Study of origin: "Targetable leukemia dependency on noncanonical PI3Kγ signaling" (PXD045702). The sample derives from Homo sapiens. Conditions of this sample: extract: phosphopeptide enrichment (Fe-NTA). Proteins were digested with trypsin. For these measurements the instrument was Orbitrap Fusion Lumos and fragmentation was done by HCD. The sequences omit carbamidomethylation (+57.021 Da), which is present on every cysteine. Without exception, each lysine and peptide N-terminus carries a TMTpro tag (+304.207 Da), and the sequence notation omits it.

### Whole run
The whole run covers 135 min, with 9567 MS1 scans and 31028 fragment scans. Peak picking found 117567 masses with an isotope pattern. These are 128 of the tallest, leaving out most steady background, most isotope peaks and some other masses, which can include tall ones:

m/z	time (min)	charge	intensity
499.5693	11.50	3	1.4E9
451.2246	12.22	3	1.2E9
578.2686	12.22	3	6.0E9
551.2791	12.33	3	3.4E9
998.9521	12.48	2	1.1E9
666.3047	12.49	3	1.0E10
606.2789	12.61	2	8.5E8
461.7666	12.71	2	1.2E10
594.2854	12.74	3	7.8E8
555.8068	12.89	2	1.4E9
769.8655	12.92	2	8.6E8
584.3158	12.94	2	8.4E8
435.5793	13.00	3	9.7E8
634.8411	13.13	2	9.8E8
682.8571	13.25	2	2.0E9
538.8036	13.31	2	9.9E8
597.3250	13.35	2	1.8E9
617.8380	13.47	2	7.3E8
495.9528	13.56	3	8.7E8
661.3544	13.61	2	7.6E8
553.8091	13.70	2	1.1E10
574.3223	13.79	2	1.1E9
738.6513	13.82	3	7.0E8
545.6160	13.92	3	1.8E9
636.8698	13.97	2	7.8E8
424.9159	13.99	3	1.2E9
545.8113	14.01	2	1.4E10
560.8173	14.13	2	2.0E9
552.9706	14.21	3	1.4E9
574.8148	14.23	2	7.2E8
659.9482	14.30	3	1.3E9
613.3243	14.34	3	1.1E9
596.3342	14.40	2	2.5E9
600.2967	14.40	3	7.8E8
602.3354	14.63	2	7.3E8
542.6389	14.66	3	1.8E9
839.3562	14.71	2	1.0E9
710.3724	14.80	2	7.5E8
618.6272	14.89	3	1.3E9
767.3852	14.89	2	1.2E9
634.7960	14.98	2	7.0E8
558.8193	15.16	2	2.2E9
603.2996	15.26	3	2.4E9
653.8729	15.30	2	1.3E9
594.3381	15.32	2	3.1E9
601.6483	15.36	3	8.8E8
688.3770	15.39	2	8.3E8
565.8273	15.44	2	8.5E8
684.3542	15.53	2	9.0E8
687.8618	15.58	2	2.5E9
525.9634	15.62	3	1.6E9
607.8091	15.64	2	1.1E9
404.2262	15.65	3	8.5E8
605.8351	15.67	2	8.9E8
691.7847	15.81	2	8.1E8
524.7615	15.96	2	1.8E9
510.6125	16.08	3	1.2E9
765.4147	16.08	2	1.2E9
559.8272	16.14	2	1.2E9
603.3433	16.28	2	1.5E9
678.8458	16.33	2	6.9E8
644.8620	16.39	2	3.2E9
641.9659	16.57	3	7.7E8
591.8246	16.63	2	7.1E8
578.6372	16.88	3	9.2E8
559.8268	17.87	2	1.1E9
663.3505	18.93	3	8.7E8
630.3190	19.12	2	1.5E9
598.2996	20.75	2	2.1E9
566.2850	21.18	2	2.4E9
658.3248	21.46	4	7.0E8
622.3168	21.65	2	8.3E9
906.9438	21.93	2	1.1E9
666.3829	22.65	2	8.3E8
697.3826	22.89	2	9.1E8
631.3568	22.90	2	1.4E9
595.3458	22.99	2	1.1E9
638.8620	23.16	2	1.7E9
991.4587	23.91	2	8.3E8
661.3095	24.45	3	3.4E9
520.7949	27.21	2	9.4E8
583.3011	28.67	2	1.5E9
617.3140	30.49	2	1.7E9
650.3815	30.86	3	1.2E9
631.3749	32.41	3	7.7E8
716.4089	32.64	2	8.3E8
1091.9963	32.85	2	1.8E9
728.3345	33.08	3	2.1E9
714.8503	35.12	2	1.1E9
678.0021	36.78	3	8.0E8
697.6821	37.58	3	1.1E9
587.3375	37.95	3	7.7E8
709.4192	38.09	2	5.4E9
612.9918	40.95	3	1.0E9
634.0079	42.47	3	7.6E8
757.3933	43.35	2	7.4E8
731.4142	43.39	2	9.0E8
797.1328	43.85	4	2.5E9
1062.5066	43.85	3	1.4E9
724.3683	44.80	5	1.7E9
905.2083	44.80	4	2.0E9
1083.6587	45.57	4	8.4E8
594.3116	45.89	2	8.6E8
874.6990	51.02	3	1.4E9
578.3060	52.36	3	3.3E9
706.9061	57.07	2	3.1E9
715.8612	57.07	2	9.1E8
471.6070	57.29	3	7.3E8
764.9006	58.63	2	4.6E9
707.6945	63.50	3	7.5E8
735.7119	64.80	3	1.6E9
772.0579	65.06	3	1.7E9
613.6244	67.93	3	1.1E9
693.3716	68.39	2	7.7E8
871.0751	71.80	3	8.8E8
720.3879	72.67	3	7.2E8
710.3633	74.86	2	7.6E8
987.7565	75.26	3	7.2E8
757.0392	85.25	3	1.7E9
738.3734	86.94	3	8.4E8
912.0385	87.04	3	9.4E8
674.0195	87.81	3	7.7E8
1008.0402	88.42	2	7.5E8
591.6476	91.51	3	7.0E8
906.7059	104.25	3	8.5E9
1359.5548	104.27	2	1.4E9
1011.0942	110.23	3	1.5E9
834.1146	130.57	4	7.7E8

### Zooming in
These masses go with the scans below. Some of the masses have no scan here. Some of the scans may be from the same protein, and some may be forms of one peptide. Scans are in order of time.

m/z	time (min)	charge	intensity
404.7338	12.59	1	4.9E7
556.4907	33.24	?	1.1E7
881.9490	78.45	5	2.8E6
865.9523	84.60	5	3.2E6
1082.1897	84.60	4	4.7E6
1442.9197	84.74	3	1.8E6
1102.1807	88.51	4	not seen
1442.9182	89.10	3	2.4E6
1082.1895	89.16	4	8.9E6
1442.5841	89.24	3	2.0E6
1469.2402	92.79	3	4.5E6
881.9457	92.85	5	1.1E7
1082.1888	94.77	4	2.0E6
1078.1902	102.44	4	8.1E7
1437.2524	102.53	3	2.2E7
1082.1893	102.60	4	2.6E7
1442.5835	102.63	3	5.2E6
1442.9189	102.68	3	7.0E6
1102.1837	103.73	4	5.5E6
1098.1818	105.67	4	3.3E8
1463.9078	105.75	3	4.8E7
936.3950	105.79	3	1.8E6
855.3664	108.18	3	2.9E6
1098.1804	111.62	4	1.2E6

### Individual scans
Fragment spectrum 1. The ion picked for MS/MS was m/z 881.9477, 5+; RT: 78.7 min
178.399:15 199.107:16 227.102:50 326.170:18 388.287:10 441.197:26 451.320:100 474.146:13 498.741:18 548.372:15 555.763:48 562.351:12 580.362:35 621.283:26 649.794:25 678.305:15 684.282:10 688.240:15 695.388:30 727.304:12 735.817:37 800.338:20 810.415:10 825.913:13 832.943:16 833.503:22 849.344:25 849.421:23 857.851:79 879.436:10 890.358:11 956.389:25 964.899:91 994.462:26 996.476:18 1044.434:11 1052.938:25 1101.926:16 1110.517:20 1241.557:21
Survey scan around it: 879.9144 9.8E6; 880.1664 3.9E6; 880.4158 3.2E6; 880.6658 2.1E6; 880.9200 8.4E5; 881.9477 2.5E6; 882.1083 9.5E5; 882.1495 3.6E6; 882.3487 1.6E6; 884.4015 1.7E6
First choice: FS[Phospho]EM[Oxidation]MNNMGGDEDVDLPEVDGADDDSQDS[Phospho]DDEK (prob. 0.40); FSEM[Oxidation]MNNMGGDEDVDLPEVDGADDDS[Phospho]QDS[Phospho]DDEK (prob. 0.05); FSEMM[Oxidation]NNMGGDEDVDLPEVDGADDDS[Phospho]QDS[Phospho]DDEK (prob. 0.05); none of these (prob. 0.50)
The doubt is over which residue is modified.
Source protein: Prostaglandin E synthase 3 (PTGES3, Q15185), if the peptide is right
Fragment ions (best match):
m/z 326.170: int DLP
m/z 441.197: int PEVD
m/z 451.320: y1
m/z 562.351: y2-H2O
m/z 580.362: y2
m/z 695.388: y3
m/z 810.415: y4
m/z 879.436: y5-H3PO4
m/z 994.462: y6-H3PO4
m/z 1101.926: y17-H2O++

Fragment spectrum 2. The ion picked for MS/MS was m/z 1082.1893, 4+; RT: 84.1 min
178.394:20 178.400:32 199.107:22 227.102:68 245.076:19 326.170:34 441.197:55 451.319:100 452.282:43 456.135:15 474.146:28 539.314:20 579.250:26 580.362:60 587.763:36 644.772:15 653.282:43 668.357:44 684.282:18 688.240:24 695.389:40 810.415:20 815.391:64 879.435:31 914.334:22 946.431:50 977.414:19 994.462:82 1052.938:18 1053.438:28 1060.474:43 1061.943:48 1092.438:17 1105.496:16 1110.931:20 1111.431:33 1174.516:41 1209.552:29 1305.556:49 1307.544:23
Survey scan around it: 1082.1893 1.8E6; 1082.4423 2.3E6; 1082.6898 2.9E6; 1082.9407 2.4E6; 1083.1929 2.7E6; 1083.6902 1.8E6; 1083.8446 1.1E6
First choice: FSEM[Oxidation]MNNMGGDEDVDLPEVDGADDDSQDS[Phospho]DDEK (prob. 0.98)
Source protein: Prostaglandin E synthase 3 (PTGES3, Q15185)
Fragment ions:
m/z 199.107: int PE-CO
m/z 227.102: int PE
m/z 245.076: int DE
m/z 326.170: int DLP
m/z 441.197: int PEVD
m/z 451.319: y1
m/z 452.282: b1
m/z 539.314: b2
m/z 580.362: y2
m/z 668.357: b3
m/z 695.389: y3
m/z 810.415: y4
m/z 815.391: b4
m/z 879.435: y5-H3PO4
m/z 946.431: b5
m/z 977.414: y5
m/z 994.462: y6-H3PO4
m/z 1060.474: b6
m/z 1061.943: y17-H3PO4++
m/z 1092.438: y6
m/z 1110.931: y17++
m/z 1111.431: y17++ M+1
m/z 1174.516: b7
m/z 1209.552: y8-H3PO4
m/z 1305.556: b8

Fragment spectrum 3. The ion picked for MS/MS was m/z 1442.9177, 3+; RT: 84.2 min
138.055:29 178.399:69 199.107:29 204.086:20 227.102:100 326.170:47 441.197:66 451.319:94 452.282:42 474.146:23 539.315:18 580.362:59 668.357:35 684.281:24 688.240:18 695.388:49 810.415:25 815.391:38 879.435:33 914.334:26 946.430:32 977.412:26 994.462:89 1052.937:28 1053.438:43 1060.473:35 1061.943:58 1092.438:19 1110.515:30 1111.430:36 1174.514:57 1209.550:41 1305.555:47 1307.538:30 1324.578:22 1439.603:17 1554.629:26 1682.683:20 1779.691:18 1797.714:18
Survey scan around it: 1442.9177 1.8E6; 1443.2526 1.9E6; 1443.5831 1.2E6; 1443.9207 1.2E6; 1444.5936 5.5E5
First choice: FSEM[Oxidation]MNNMGGDEDVDLPEVDGADDDSQDS[Phospho]DDEK with an M+1 precursor (prob. 0.98)
Source protein: Prostaglandin E synthase 3 (PTGES3, Q15185)
Fragment ions:
m/z 199.107: int PE-CO
m/z 227.102: int PE
m/z 326.170: int DLP
m/z 441.197: int PEVD
m/z 451.319: y1
m/z 452.282: b1
m/z 539.315: b2
m/z 580.362: y2
m/z 668.357: b3
m/z 695.388: y3
m/z 810.415: y4
m/z 815.391: b4
m/z 879.435: y5-H3PO4
m/z 946.430: b5
m/z 977.412: y5
m/z 994.462: y6-H3PO4
m/z 1060.473: b6
m/z 1061.943: y17-H3PO4++
m/z 1092.438: y6
m/z 1110.515: b7-CH4SO
m/z 1174.514: b7
m/z 1209.550: y8-H3PO4
m/z 1305.555: b8
m/z 1307.538: y8
m/z 1324.578: y9-H3PO4
m/z 1439.603: y10-H3PO4
m/z 1554.629: y11-H3PO4
m/z 1682.683: y13-H3PO4
m/z 1797.714: y14-H3PO4

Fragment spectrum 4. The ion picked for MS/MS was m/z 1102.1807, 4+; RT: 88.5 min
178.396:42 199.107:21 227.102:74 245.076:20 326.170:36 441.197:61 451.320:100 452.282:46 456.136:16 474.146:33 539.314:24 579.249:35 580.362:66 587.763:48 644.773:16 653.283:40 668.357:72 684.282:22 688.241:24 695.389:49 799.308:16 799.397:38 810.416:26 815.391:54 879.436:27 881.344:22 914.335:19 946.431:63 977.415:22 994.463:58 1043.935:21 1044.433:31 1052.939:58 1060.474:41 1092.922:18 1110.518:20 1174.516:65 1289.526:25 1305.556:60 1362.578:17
Compared with scan 2, this peptide measures about 79.97 Da heavier. Recurring here: scan 2's b6, b7, b8, y1, y2, y3, y4 and y5.
First choice: FSEM[Oxidation]MNNMGGDEDVDLPEVDGADDDS[Phospho]QDS[Phospho]DDEK (prob. 0.60); FSEMM[Oxidation]NNMGGDEDVDLPEVDGADDDS[Phospho]QDS[Phospho]DDEK (prob. 0.35)
The doubt is over which residue is modified.
Source protein: Prostaglandin E synthase 3 (PTGES3, Q15185)
Fragment ions (best match):
m/z 199.107: int PE-CO
m/z 227.102: int PE
m/z 245.076: int DE
m/z 326.170: int DLP
m/z 441.197: int PEVD
m/z 451.320: y1
m/z 452.282: b1
m/z 539.314: b2
m/z 580.362: y2
m/z 668.357: b3
m/z 695.389: y3
m/z 810.416: y4
m/z 815.391: b4
m/z 879.436: y5-H3PO4
m/z 946.431: b5
m/z 977.415: y5
m/z 994.463: y6-H3PO4
m/z 1060.474: b6
m/z 1110.518: b7-CH4SO
m/z 1174.516: b7
m/z 1289.526: y8-H3PO4
m/z 1305.556: b8
m/z 1362.578: b9

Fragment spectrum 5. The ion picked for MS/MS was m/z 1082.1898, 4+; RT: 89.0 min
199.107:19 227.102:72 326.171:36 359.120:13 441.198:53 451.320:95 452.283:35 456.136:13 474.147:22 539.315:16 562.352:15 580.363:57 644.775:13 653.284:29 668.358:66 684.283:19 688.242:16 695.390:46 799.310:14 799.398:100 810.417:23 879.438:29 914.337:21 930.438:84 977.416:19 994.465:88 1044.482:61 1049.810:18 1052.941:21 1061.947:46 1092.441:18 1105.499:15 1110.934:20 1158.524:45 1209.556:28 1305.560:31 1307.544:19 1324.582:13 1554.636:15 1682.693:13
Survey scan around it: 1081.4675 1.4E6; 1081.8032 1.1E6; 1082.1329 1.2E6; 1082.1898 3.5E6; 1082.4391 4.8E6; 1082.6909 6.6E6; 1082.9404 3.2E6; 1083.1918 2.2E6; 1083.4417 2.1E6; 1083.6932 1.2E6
The same precursor as scan 2, but 5 min later. A modification may sit on another residue here, which would move the fragments between the two sites. Shared peaks include that scan's b8, y1, y2, y3, y4, y5, y6 and y17++.
First choice: FSEMMNNM[Oxidation]GGDEDVDLPEVDGADDDSQDS[Phospho]DDEK (prob. 0.99)
Source protein: Prostaglandin E synthase 3 (PTGES3, Q15185)
Fragment ions:
m/z 199.107: int PE-CO
m/z 227.102: int PE
m/z 326.171: int DLP
m/z 359.120: int GGDE
m/z 441.198: int PEVD
m/z 451.320: y1
m/z 452.283: b1
m/z 539.315: b2
m/z 562.352: y2-H2O
m/z 580.363: y2
m/z 668.358: b3
m/z 695.390: y3
m/z 799.398: b4
m/z 810.417: y4
m/z 879.438: y5-H3PO4
m/z 930.438: b5
m/z 977.416: y5
m/z 994.465: y6-H3PO4
m/z 1044.482: b6
m/z 1061.947: y17-H3PO4++
m/z 1092.441: y6
m/z 1110.934: y17++
m/z 1158.524: b7
m/z 1209.556: y8-H3PO4
m/z 1305.560: b8
m/z 1307.544: y8
m/z 1324.582: y9-H3PO4
m/z 1554.636: y11-H3PO4
m/z 1682.693: y13-H3PO4

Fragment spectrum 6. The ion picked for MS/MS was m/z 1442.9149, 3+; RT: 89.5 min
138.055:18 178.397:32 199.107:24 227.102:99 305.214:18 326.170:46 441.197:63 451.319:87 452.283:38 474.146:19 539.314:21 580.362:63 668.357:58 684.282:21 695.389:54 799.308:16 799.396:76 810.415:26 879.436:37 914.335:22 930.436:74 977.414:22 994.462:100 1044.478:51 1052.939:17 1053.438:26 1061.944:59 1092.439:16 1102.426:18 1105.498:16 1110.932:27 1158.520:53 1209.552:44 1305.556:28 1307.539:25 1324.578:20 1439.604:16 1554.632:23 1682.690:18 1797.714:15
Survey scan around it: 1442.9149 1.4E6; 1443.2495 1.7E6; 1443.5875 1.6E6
First choice: FSEMMNNM[Oxidation]GGDEDVDLPEVDGADDDSQDS[Phospho]DDEK with an M+1 precursor (prob. 0.99)
Source protein: Prostaglandin E synthase 3 (PTGES3, Q15185)
Fragment ions:
m/z 199.107: int PE-CO
m/z 227.102: int PE
m/z 305.214: tag ion
m/z 326.170: int DLP
m/z 441.197: int PEVD
m/z 451.319: y1
m/z 452.283: b1
m/z 539.314: b2
m/z 580.362: y2
m/z 668.357: b3
m/z 695.389: y3
m/z 799.396: b4
m/z 810.415: y4
m/z 879.436: y5-H3PO4
m/z 930.436: b5
m/z 977.414: y5
m/z 994.462: y6-H3PO4
m/z 1044.478: b6
m/z 1061.944: y17-H3PO4++
m/z 1092.439: y6
m/z 1102.426: y17-NH3++
m/z 1110.932: y17++
m/z 1158.520: b7
m/z 1209.552: y8-H3PO4
m/z 1305.556: b8
m/z 1307.539: y8
m/z 1324.578: y9-H3PO4
m/z 1439.604: y10-H3PO4
m/z 1554.632: y11-H3PO4
m/z 1682.690: y13-H3PO4
m/z 1797.714: y14-H3PO4

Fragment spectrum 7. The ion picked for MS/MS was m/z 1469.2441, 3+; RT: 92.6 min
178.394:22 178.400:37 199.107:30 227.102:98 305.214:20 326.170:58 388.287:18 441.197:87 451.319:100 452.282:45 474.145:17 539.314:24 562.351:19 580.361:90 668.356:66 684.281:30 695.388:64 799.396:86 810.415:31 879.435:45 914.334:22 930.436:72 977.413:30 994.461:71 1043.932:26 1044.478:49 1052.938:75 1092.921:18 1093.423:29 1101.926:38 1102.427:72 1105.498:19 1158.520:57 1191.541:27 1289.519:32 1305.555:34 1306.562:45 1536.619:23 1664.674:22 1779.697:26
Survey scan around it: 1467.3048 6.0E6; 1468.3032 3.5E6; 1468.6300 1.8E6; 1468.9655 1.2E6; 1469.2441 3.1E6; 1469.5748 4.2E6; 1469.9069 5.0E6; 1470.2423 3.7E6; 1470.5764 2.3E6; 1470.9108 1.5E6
Against scan 5, this peptide measures about 79.98 Da heavier. Recurring here: scan 5's b6, b7, b8, y1, y2, y3, y4 and y5.
First choice: FSEMMNNM[Oxidation]GGDEDVDLPEVDGADDDS[Phospho]QDS[Phospho]DDEK (prob. 0.99)
Source protein: Prostaglandin E synthase 3 (PTGES3, Q15185)
Fragment ions:
m/z 199.107: int PE-CO
m/z 227.102: int PE
m/z 305.214: tag ion
m/z 326.170: int DLP
m/z 441.197: int PEVD
m/z 451.319: y1
m/z 452.282: b1
m/z 539.314: b2
m/z 562.351: y2-H2O
m/z 580.361: y2
m/z 668.356: b3
m/z 695.388: y3
m/z 799.396: b4
m/z 810.415: y4
m/z 879.435: y5-H3PO4
m/z 930.436: b5
m/z 977.413: y5
m/z 994.461: y6-H3PO4
m/z 1044.478: b6
m/z 1101.926: y17-H3PO4++
m/z 1102.427: y17-H3PO4++ M+1
m/z 1158.520: b7
m/z 1289.519: y8-H3PO4
m/z 1305.555: b8
m/z 1306.562: b8 M+1

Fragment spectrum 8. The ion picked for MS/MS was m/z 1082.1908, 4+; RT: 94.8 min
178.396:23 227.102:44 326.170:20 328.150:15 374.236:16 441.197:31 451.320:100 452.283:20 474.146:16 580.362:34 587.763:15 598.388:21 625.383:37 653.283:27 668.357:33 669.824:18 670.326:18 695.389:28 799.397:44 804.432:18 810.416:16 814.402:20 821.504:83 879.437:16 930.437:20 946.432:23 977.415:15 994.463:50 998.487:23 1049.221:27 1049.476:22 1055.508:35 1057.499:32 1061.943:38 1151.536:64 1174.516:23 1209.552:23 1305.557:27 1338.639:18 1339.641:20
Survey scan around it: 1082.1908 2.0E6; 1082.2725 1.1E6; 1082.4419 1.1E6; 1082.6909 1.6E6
The same precursor as scan 5, but 6 min later. A modification may sit on another residue here, which would move the fragments between the two sites. The peaks in common include that scan's b3, b4, b8, y1, y2, y3, y4 and y5.
First choice: FSEMM[Oxidation]NNMGGDEDVDLPEVDGADDDSQDS[Phospho]DDEK (prob. 0.90)
Source protein: Prostaglandin E synthase 3 (PTGES3, Q15185)
Fragment ions:
m/z 227.102: int PE
m/z 326.170: int DLP
m/z 441.197: int PEVD
m/z 451.320: y1
m/z 452.283: b1
m/z 580.362: y2
m/z 668.357: b3
m/z 695.389: y3
m/z 799.397: b4
m/z 810.416: y4
m/z 879.437: y5-H3PO4
m/z 946.432: b5
m/z 977.415: y5
m/z 994.463: y6-H3PO4
m/z 1061.943: y17-H3PO4++
m/z 1174.516: b7
m/z 1209.552: y8-H3PO4
m/z 1305.557: b8

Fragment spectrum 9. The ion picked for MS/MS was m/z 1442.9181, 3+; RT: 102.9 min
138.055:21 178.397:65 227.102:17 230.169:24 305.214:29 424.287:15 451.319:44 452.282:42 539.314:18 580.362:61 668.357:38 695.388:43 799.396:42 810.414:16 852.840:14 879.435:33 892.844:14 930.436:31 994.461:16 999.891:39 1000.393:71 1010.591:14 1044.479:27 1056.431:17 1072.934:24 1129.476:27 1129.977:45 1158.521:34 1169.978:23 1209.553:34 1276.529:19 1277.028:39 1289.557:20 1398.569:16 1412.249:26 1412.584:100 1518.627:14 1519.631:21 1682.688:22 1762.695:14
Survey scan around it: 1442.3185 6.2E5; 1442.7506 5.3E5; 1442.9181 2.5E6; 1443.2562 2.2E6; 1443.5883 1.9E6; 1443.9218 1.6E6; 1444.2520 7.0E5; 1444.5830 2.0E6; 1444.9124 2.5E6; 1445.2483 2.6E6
First choice: FSEMMNNM[Oxidation]GGDEDVDLPEVDGADDDSQDS[Phospho]DDEK with an M+1 precursor (prob. 0.55); FSEMMNNMGGDEDVDLP[Oxidation]EVDGADDDSQDS[Phospho]DDEK with an M+1 precursor (prob. 0.35)
The doubt is over which residue is modified.
Source protein: Prostaglandin E synthase 3 (PTGES3, Q15185)
Fragment ions (best match):
m/z 227.102: int PE
m/z 305.214: tag ion
m/z 424.287: a1
m/z 451.319: y1
m/z 452.282: b1
m/z 539.314: b2
m/z 580.362: y2
m/z 668.357: b3
m/z 695.388: y3
m/z 799.396: b4
m/z 810.414: y4
m/z 879.435: y5-H3PO4
m/z 930.436: b5
m/z 994.461: y6-H3PO4
m/z 1044.479: b6
m/z 1158.521: b7
m/z 1209.553: y8-H3PO4
m/z 1682.688: y13-H3PO4

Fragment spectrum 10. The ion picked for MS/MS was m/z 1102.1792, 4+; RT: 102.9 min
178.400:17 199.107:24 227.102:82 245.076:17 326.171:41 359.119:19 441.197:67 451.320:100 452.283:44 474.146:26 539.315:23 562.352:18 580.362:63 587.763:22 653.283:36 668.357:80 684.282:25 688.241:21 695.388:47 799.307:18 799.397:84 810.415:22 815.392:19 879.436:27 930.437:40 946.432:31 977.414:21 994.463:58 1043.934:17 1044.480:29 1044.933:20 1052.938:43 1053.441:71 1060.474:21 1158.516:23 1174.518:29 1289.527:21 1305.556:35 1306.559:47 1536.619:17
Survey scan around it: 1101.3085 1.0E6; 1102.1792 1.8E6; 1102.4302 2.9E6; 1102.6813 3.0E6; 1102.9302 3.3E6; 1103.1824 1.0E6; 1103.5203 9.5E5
The same neutral mass as scan 7, at another charge, but 10 min later. A modification may sit on another residue here, which would move the fragments between the two sites. Shared peaks include scan 7's b3, b4, b8, y1, y2, y3, y4 and y5.
First choice: FSEMM[Oxidation]NNMGGDEDVDLPEVDGADDDS[Phospho]QDS[Phospho]DDEK (prob. 0.50); FSEM[Oxidation]MNNMGGDEDVDLPEVDGADDDS[Phospho]QDS[Phospho]DDEK (prob. 0.30); FSEMMNNM[Oxidation]GGDEDVDLPEVDGADDDS[Phospho]QDS[Phospho]DDEK (prob. 0.05)
The doubt is over which residue is modified.
Source protein: Prostaglandin E synthase 3 (PTGES3, Q15185)
Fragment ions (best match):
m/z 199.107: int PE-CO
m/z 227.102: int PE
m/z 245.076: int DE
m/z 326.171: int DLP
m/z 359.119: int GGDE
m/z 441.197: int PEVD
m/z 451.320: y1
m/z 452.283: b1
m/z 539.315: b2
m/z 562.352: y2-H2O
m/z 580.362: y2
m/z 668.357: b3
m/z 695.388: y3
m/z 799.397: b4
m/z 810.415: y4
m/z 879.436: y5-H3PO4
m/z 946.432: b5
m/z 977.414: y5
m/z 994.463: y6-H3PO4
m/z 1060.474: b6
m/z 1174.518: b7
m/z 1289.527: y8-H3PO4
m/z 1305.556: b8
m/z 1306.559: b8 M+1

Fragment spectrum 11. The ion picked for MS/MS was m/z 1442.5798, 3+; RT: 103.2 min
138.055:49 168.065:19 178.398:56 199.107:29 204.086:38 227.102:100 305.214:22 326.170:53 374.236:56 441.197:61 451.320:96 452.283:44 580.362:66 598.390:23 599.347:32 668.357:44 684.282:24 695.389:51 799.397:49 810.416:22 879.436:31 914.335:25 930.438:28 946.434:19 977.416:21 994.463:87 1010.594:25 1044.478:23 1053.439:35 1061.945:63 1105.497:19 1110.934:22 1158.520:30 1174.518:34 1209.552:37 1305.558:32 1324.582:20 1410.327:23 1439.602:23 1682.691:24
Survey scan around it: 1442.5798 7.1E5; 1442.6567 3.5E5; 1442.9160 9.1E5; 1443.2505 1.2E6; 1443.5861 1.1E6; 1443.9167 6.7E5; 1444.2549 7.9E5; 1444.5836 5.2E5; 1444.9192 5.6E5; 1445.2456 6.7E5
The same neutral mass as scan 2, in a different charge state, but 19 min later. A modification may sit on another residue here, which would move the fragments between the two sites. Shared peaks include scan 2's b3, b8, y1, y2, y3, y4, y5 and y17++.
First choice: FSEMMNNM[Oxidation]GGDEDVDLPEVDGADDDSQDS[Phospho]DDEK (prob. 0.95)
Source protein: Prostaglandin E synthase 3 (PTGES3, Q15185)
Fragment ions:
m/z 199.107: int PE-CO
m/z 227.102: int PE
m/z 305.214: tag ion
m/z 326.170: int DLP
m/z 441.197: int PEVD
m/z 451.320: y1
m/z 452.283: b1
m/z 580.362: y2
m/z 668.357: b3
m/z 695.389: y3
m/z 799.397: b4
m/z 810.416: y4
m/z 879.436: y5-H3PO4
m/z 930.438: b5
m/z 977.416: y5
m/z 994.463: y6-H3PO4
m/z 1044.478: b6
m/z 1061.945: y17-H3PO4++
m/z 1110.934: y17++
m/z 1158.520: b7
m/z 1209.552: y8-H3PO4
m/z 1305.558: b8
m/z 1324.582: y9-H3PO4
m/z 1439.602: y10-H3PO4
m/z 1682.691: y13-H3PO4

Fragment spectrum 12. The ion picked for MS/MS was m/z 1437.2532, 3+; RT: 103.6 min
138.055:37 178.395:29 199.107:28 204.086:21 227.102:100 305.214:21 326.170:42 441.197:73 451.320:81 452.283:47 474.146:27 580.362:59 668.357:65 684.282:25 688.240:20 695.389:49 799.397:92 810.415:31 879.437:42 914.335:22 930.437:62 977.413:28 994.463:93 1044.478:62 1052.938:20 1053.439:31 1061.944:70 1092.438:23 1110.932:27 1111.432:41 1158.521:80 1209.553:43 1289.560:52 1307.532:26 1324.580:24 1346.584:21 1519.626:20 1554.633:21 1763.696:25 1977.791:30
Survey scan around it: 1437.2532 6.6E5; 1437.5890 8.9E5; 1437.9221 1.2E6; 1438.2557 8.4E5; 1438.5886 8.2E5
Compared with scan 11, this peptide measures about 15.98 Da lighter. The peaks in common include scan 11's b6, b7, y1, y2, y3, y4, y5 and y17++. Moved by the same mass: scan 11's b8 to 1289.560.
First choice: FSEMMNNMGGDEDVDLPEVDGADDDSQDS[Phospho]DDEK (prob. 0.99)
Source protein: Prostaglandin E synthase 3 (PTGES3, Q15185)
Fragment ions:
m/z 199.107: int PE-CO
m/z 227.102: int PE
m/z 305.214: tag ion
m/z 326.170: int DLP
m/z 441.197: int PEVD
m/z 451.320: y1
m/z 452.283: b1
m/z 580.362: y2
m/z 668.357: b3
m/z 695.389: y3
m/z 799.397: b4
m/z 810.415: y4
m/z 879.437: y5-H3PO4
m/z 930.437: b5
m/z 977.413: y5
m/z 994.463: y6-H3PO4
m/z 1044.478: b6
m/z 1061.944: y17-H3PO4++
m/z 1092.438: y6
m/z 1110.932: y17++
m/z 1111.432: y17++ M+1
m/z 1158.521: b7
m/z 1209.553: y8-H3PO4
m/z 1289.560: b8
m/z 1307.532: y8
m/z 1324.580: y9-H3PO4
m/z 1346.584: b9
m/z 1554.633: y11-H3PO4

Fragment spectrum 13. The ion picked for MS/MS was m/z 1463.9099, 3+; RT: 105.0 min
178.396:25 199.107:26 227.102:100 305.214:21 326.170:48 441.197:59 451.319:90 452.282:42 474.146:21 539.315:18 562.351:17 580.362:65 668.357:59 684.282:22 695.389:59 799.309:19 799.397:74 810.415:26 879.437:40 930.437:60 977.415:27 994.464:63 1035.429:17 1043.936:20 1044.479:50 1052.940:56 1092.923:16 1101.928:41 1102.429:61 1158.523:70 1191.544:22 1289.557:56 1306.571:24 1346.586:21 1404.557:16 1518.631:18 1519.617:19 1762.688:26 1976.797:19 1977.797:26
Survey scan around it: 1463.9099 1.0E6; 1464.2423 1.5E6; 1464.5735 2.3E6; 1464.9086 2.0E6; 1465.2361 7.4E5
Relative to scan 12, this peptide measures about 79.97 Da heavier. Recurring here: that scan's b7, b8, b9, y1, y2, y3, y4 and y5.
First choice: FSEMMNNMGGDEDVDLPEVDGADDDS[Phospho]QDS[Phospho]DDEK (prob. 0.99)
Source protein: Prostaglandin E synthase 3 (PTGES3, Q15185)
Fragment ions:
m/z 199.107: int PE-CO
m/z 227.102: int PE
m/z 305.214: tag ion
m/z 326.170: int DLP
m/z 441.197: int PEVD
m/z 451.319: y1
m/z 452.282: b1
m/z 539.315: b2
m/z 562.351: y2-H2O
m/z 580.362: y2
m/z 668.357: b3
m/z 695.389: y3
m/z 799.397: b4
m/z 810.415: y4
m/z 879.437: y5-H3PO4
m/z 930.437: b5
m/z 977.415: y5
m/z 994.464: y6-H3PO4
m/z 1044.479: b6
m/z 1101.928: y17-H3PO4++
m/z 1102.429: y17-H3PO4++ M+1
m/z 1158.523: b7
m/z 1289.557: b8
m/z 1346.586: b9
m/z 1404.557: y9-H3PO4
m/z 1518.631: b11
m/z 1762.688: b13
m/z 1976.797: b15
m/z 1977.797: b15 M+1

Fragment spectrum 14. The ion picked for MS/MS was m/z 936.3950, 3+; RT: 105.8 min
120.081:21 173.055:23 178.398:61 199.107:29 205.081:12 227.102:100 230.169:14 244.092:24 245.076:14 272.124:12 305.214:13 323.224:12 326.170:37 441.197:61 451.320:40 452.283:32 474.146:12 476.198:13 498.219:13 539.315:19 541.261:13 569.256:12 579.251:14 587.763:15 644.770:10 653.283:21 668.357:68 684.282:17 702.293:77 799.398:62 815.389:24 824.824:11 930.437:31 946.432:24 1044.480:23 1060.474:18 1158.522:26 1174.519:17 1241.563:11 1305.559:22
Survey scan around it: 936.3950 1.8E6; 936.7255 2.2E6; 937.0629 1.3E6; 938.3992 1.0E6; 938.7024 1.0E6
Against scan 11, this peptide measures about 1518.55 Da lighter. Recurring here: that scan's b1, b3, b4 and b8.
First choice: FSEMM[Oxidation]NNMGGDEDVDLPEVDGAD (prob. 0.90); FSEMMNNM[Oxidation]GGDEDVDLPEVDGAD (prob. 0.05)
The doubt is over which residue is modified.
Source protein: Prostaglandin E synthase 3 (PTGES3, Q15185)
Fragment ions (best match):
m/z 120.081: imm(F)
m/z 173.055: int GD
m/z 199.107: int PE-CO
m/z 205.081: y2
m/z 227.102: int PE
m/z 244.092: y3-H2O
m/z 245.076: int DE
m/z 272.124: int VDG
m/z 305.214: tag ion
m/z 326.170: int DLP
m/z 441.197: int PEVD
m/z 452.283: b1
m/z 476.198: y5
m/z 498.219: int PEVDG
m/z 539.315: b2
m/z 569.256: int PEVDGA
m/z 668.357: b3
m/z 684.282: y7-H2O
m/z 702.293: y7
m/z 799.398: b4
m/z 946.432: b5
m/z 1060.474: b6
m/z 1174.519: b7
m/z 1241.563: b8-CH4SO
m/z 1305.559: b8

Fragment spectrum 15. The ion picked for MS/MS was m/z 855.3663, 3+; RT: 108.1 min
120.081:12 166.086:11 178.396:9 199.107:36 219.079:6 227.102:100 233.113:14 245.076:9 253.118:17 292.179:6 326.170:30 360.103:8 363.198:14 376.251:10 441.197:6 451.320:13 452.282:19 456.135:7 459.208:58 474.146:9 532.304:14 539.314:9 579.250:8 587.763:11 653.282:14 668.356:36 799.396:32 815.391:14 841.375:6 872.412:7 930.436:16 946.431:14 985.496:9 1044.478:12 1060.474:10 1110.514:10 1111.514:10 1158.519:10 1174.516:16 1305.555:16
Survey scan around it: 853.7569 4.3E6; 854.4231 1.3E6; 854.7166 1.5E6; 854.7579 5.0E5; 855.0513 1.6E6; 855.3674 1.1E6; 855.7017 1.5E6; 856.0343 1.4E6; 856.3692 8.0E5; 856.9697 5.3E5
Compared with scan 14, this peptide measures about 243.09 Da lighter. Recurring here: that scan's b1, b2, b3, b4, b5, b6, b7 and b8. Shifted by that mass: that scan's y5 to 233.113 (y2 here), y7 to 459.208 (y4 here).
First choice: FSEMM[Oxidation]NNMGGDEDVDLPEVD (prob. 0.60); FSEM[Oxidation]MNNMGGDEDVDLPEVD (prob. 0.40)
The doubt is over which residue is modified.
Source protein: Prostaglandin E synthase 3 (PTGES3, Q15185)
Fragment ions (best match):
m/z 120.081: imm(F)
m/z 233.113: y2
m/z 326.170: int DLP
m/z 360.103: int DED
m/z 441.197: y4-H2O
m/z 452.282: b1
m/z 459.208: y4
m/z 539.314: b2
m/z 668.356: b3
m/z 799.396: b4
m/z 946.431: b5
m/z 1060.474: b6
m/z 1110.514: b7-CH4SO
m/z 1111.514: b7-CH4SO M+1
m/z 1174.516: b7
m/z 1305.555: b8

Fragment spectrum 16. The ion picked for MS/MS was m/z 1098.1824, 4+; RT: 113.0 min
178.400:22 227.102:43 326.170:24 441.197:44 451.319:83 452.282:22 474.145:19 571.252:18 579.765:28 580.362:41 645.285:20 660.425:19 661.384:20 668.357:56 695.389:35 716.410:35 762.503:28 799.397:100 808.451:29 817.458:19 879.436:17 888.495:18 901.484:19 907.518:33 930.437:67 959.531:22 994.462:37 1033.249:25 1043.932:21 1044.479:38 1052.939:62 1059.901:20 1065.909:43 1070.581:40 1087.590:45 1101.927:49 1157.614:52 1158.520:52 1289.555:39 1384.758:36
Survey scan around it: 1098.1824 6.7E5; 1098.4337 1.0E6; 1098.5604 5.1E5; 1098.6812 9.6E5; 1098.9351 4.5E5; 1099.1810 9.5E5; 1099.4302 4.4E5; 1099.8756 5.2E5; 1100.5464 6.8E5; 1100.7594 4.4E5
The same neutral mass as scan 13, in a different charge state, but 8 min later. The peaks in common include that scan's b4, b5, b6, b7, b8, y1, y2 and y3.
First choice: FSEMMNNMGGDEDVDLPEVDGADDDS[Phospho]QDS[Phospho]DDEK (prob. 0.90)
Source protein: Prostaglandin E synthase 3 (PTGES3, Q15185)
Fragment ions:
m/z 227.102: int PE
m/z 326.170: int DLP
m/z 441.197: int PEVD
m/z 451.319: y1
m/z 452.282: b1
m/z 580.362: y2
m/z 668.357: b3
m/z 695.389: y3
m/z 799.397: b4
m/z 879.436: y5-H3PO4
m/z 930.437: b5
m/z 994.462: y6-H3PO4
m/z 1044.479: b6
m/z 1101.927: y17-H3PO4++
m/z 1158.520: b7
m/z 1289.555: b8

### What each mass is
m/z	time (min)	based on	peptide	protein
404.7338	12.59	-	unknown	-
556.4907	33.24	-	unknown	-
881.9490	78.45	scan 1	FS[Phospho]EM[Oxidation]MNNMGGDEDVDLPEVDGADDDSQDS[Phospho]DDEK (only a guess)	PTGES3, if the peptide is right
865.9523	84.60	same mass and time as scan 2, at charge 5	FSEM[Oxidation]MNNMGGDEDVDLPEVDGADDDSQDS[Phospho]DDEK	PTGES3
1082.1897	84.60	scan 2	FSEM[Oxidation]MNNMGGDEDVDLPEVDGADDDSQDS[Phospho]DDEK	PTGES3
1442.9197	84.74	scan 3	FSEM[Oxidation]MNNMGGDEDVDLPEVDGADDDSQDS[Phospho]DDEK with an M+1 precursor	PTGES3
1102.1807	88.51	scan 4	FSEM[Oxidation]MNNMGGDEDVDLPEVDGADDDS[Phospho]QDS[Phospho]DDEK (site uncertain)	PTGES3
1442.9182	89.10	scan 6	FSEMMNNM[Oxidation]GGDEDVDLPEVDGADDDSQDS[Phospho]DDEK with an M+1 precursor	PTGES3
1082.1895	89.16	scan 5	FSEMMNNM[Oxidation]GGDEDVDLPEVDGADDDSQDS[Phospho]DDEK	PTGES3
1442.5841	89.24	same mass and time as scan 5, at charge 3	FSEMMNNM[Oxidation]GGDEDVDLPEVDGADDDSQDS[Phospho]DDEK	PTGES3
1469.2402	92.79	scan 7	FSEMMNNM[Oxidation]GGDEDVDLPEVDGADDDS[Phospho]QDS[Phospho]DDEK	PTGES3
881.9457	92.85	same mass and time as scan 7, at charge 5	FSEMMNNM[Oxidation]GGDEDVDLPEVDGADDDS[Phospho]QDS[Phospho]DDEK	PTGES3
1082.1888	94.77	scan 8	FSEMM[Oxidation]NNMGGDEDVDLPEVDGADDDSQDS[Phospho]DDEK	PTGES3
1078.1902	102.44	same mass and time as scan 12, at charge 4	FSEMMNNMGGDEDVDLPEVDGADDDSQDS[Phospho]DDEK	PTGES3
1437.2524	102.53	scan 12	FSEMMNNMGGDEDVDLPEVDGADDDSQDS[Phospho]DDEK	PTGES3
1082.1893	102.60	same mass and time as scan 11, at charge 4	FSEMMNNM[Oxidation]GGDEDVDLPEVDGADDDSQDS[Phospho]DDEK	PTGES3
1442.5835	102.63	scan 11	FSEMMNNM[Oxidation]GGDEDVDLPEVDGADDDSQDS[Phospho]DDEK	PTGES3
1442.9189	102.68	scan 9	FSEMMNNM[Oxidation]GGDEDVDLPEVDGADDDSQDS[Phospho]DDEK with an M+1 precursor (site uncertain)	PTGES3
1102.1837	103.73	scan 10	FSEMM[Oxidation]NNMGGDEDVDLPEVDGADDDS[Phospho]QDS[Phospho]DDEK (site uncertain)	PTGES3
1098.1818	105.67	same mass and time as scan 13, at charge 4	FSEMMNNMGGDEDVDLPEVDGADDDS[Phospho]QDS[Phospho]DDEK	PTGES3
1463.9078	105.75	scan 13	FSEMMNNMGGDEDVDLPEVDGADDDS[Phospho]QDS[Phospho]DDEK	PTGES3
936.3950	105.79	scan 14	FSEMM[Oxidation]NNMGGDEDVDLPEVDGAD (site uncertain)	PTGES3
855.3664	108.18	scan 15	FSEMM[Oxidation]NNMGGDEDVDLPEVD (site uncertain)	PTGES3
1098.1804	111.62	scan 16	FSEMMNNMGGDEDVDLPEVDGADDDS[Phospho]QDS[Phospho]DDEK	PTGES3

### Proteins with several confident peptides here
- Scans 2, 3, 4, 5, 6, 7, 8, 9, 10, 11, 12, 13, 14, 15 and 16: 3 peptides of Prostaglandin E synthase 3 (PTGES3, Q15185). These scans cover residues 123-155 of its 160 residues. Scan 1 may belong here too.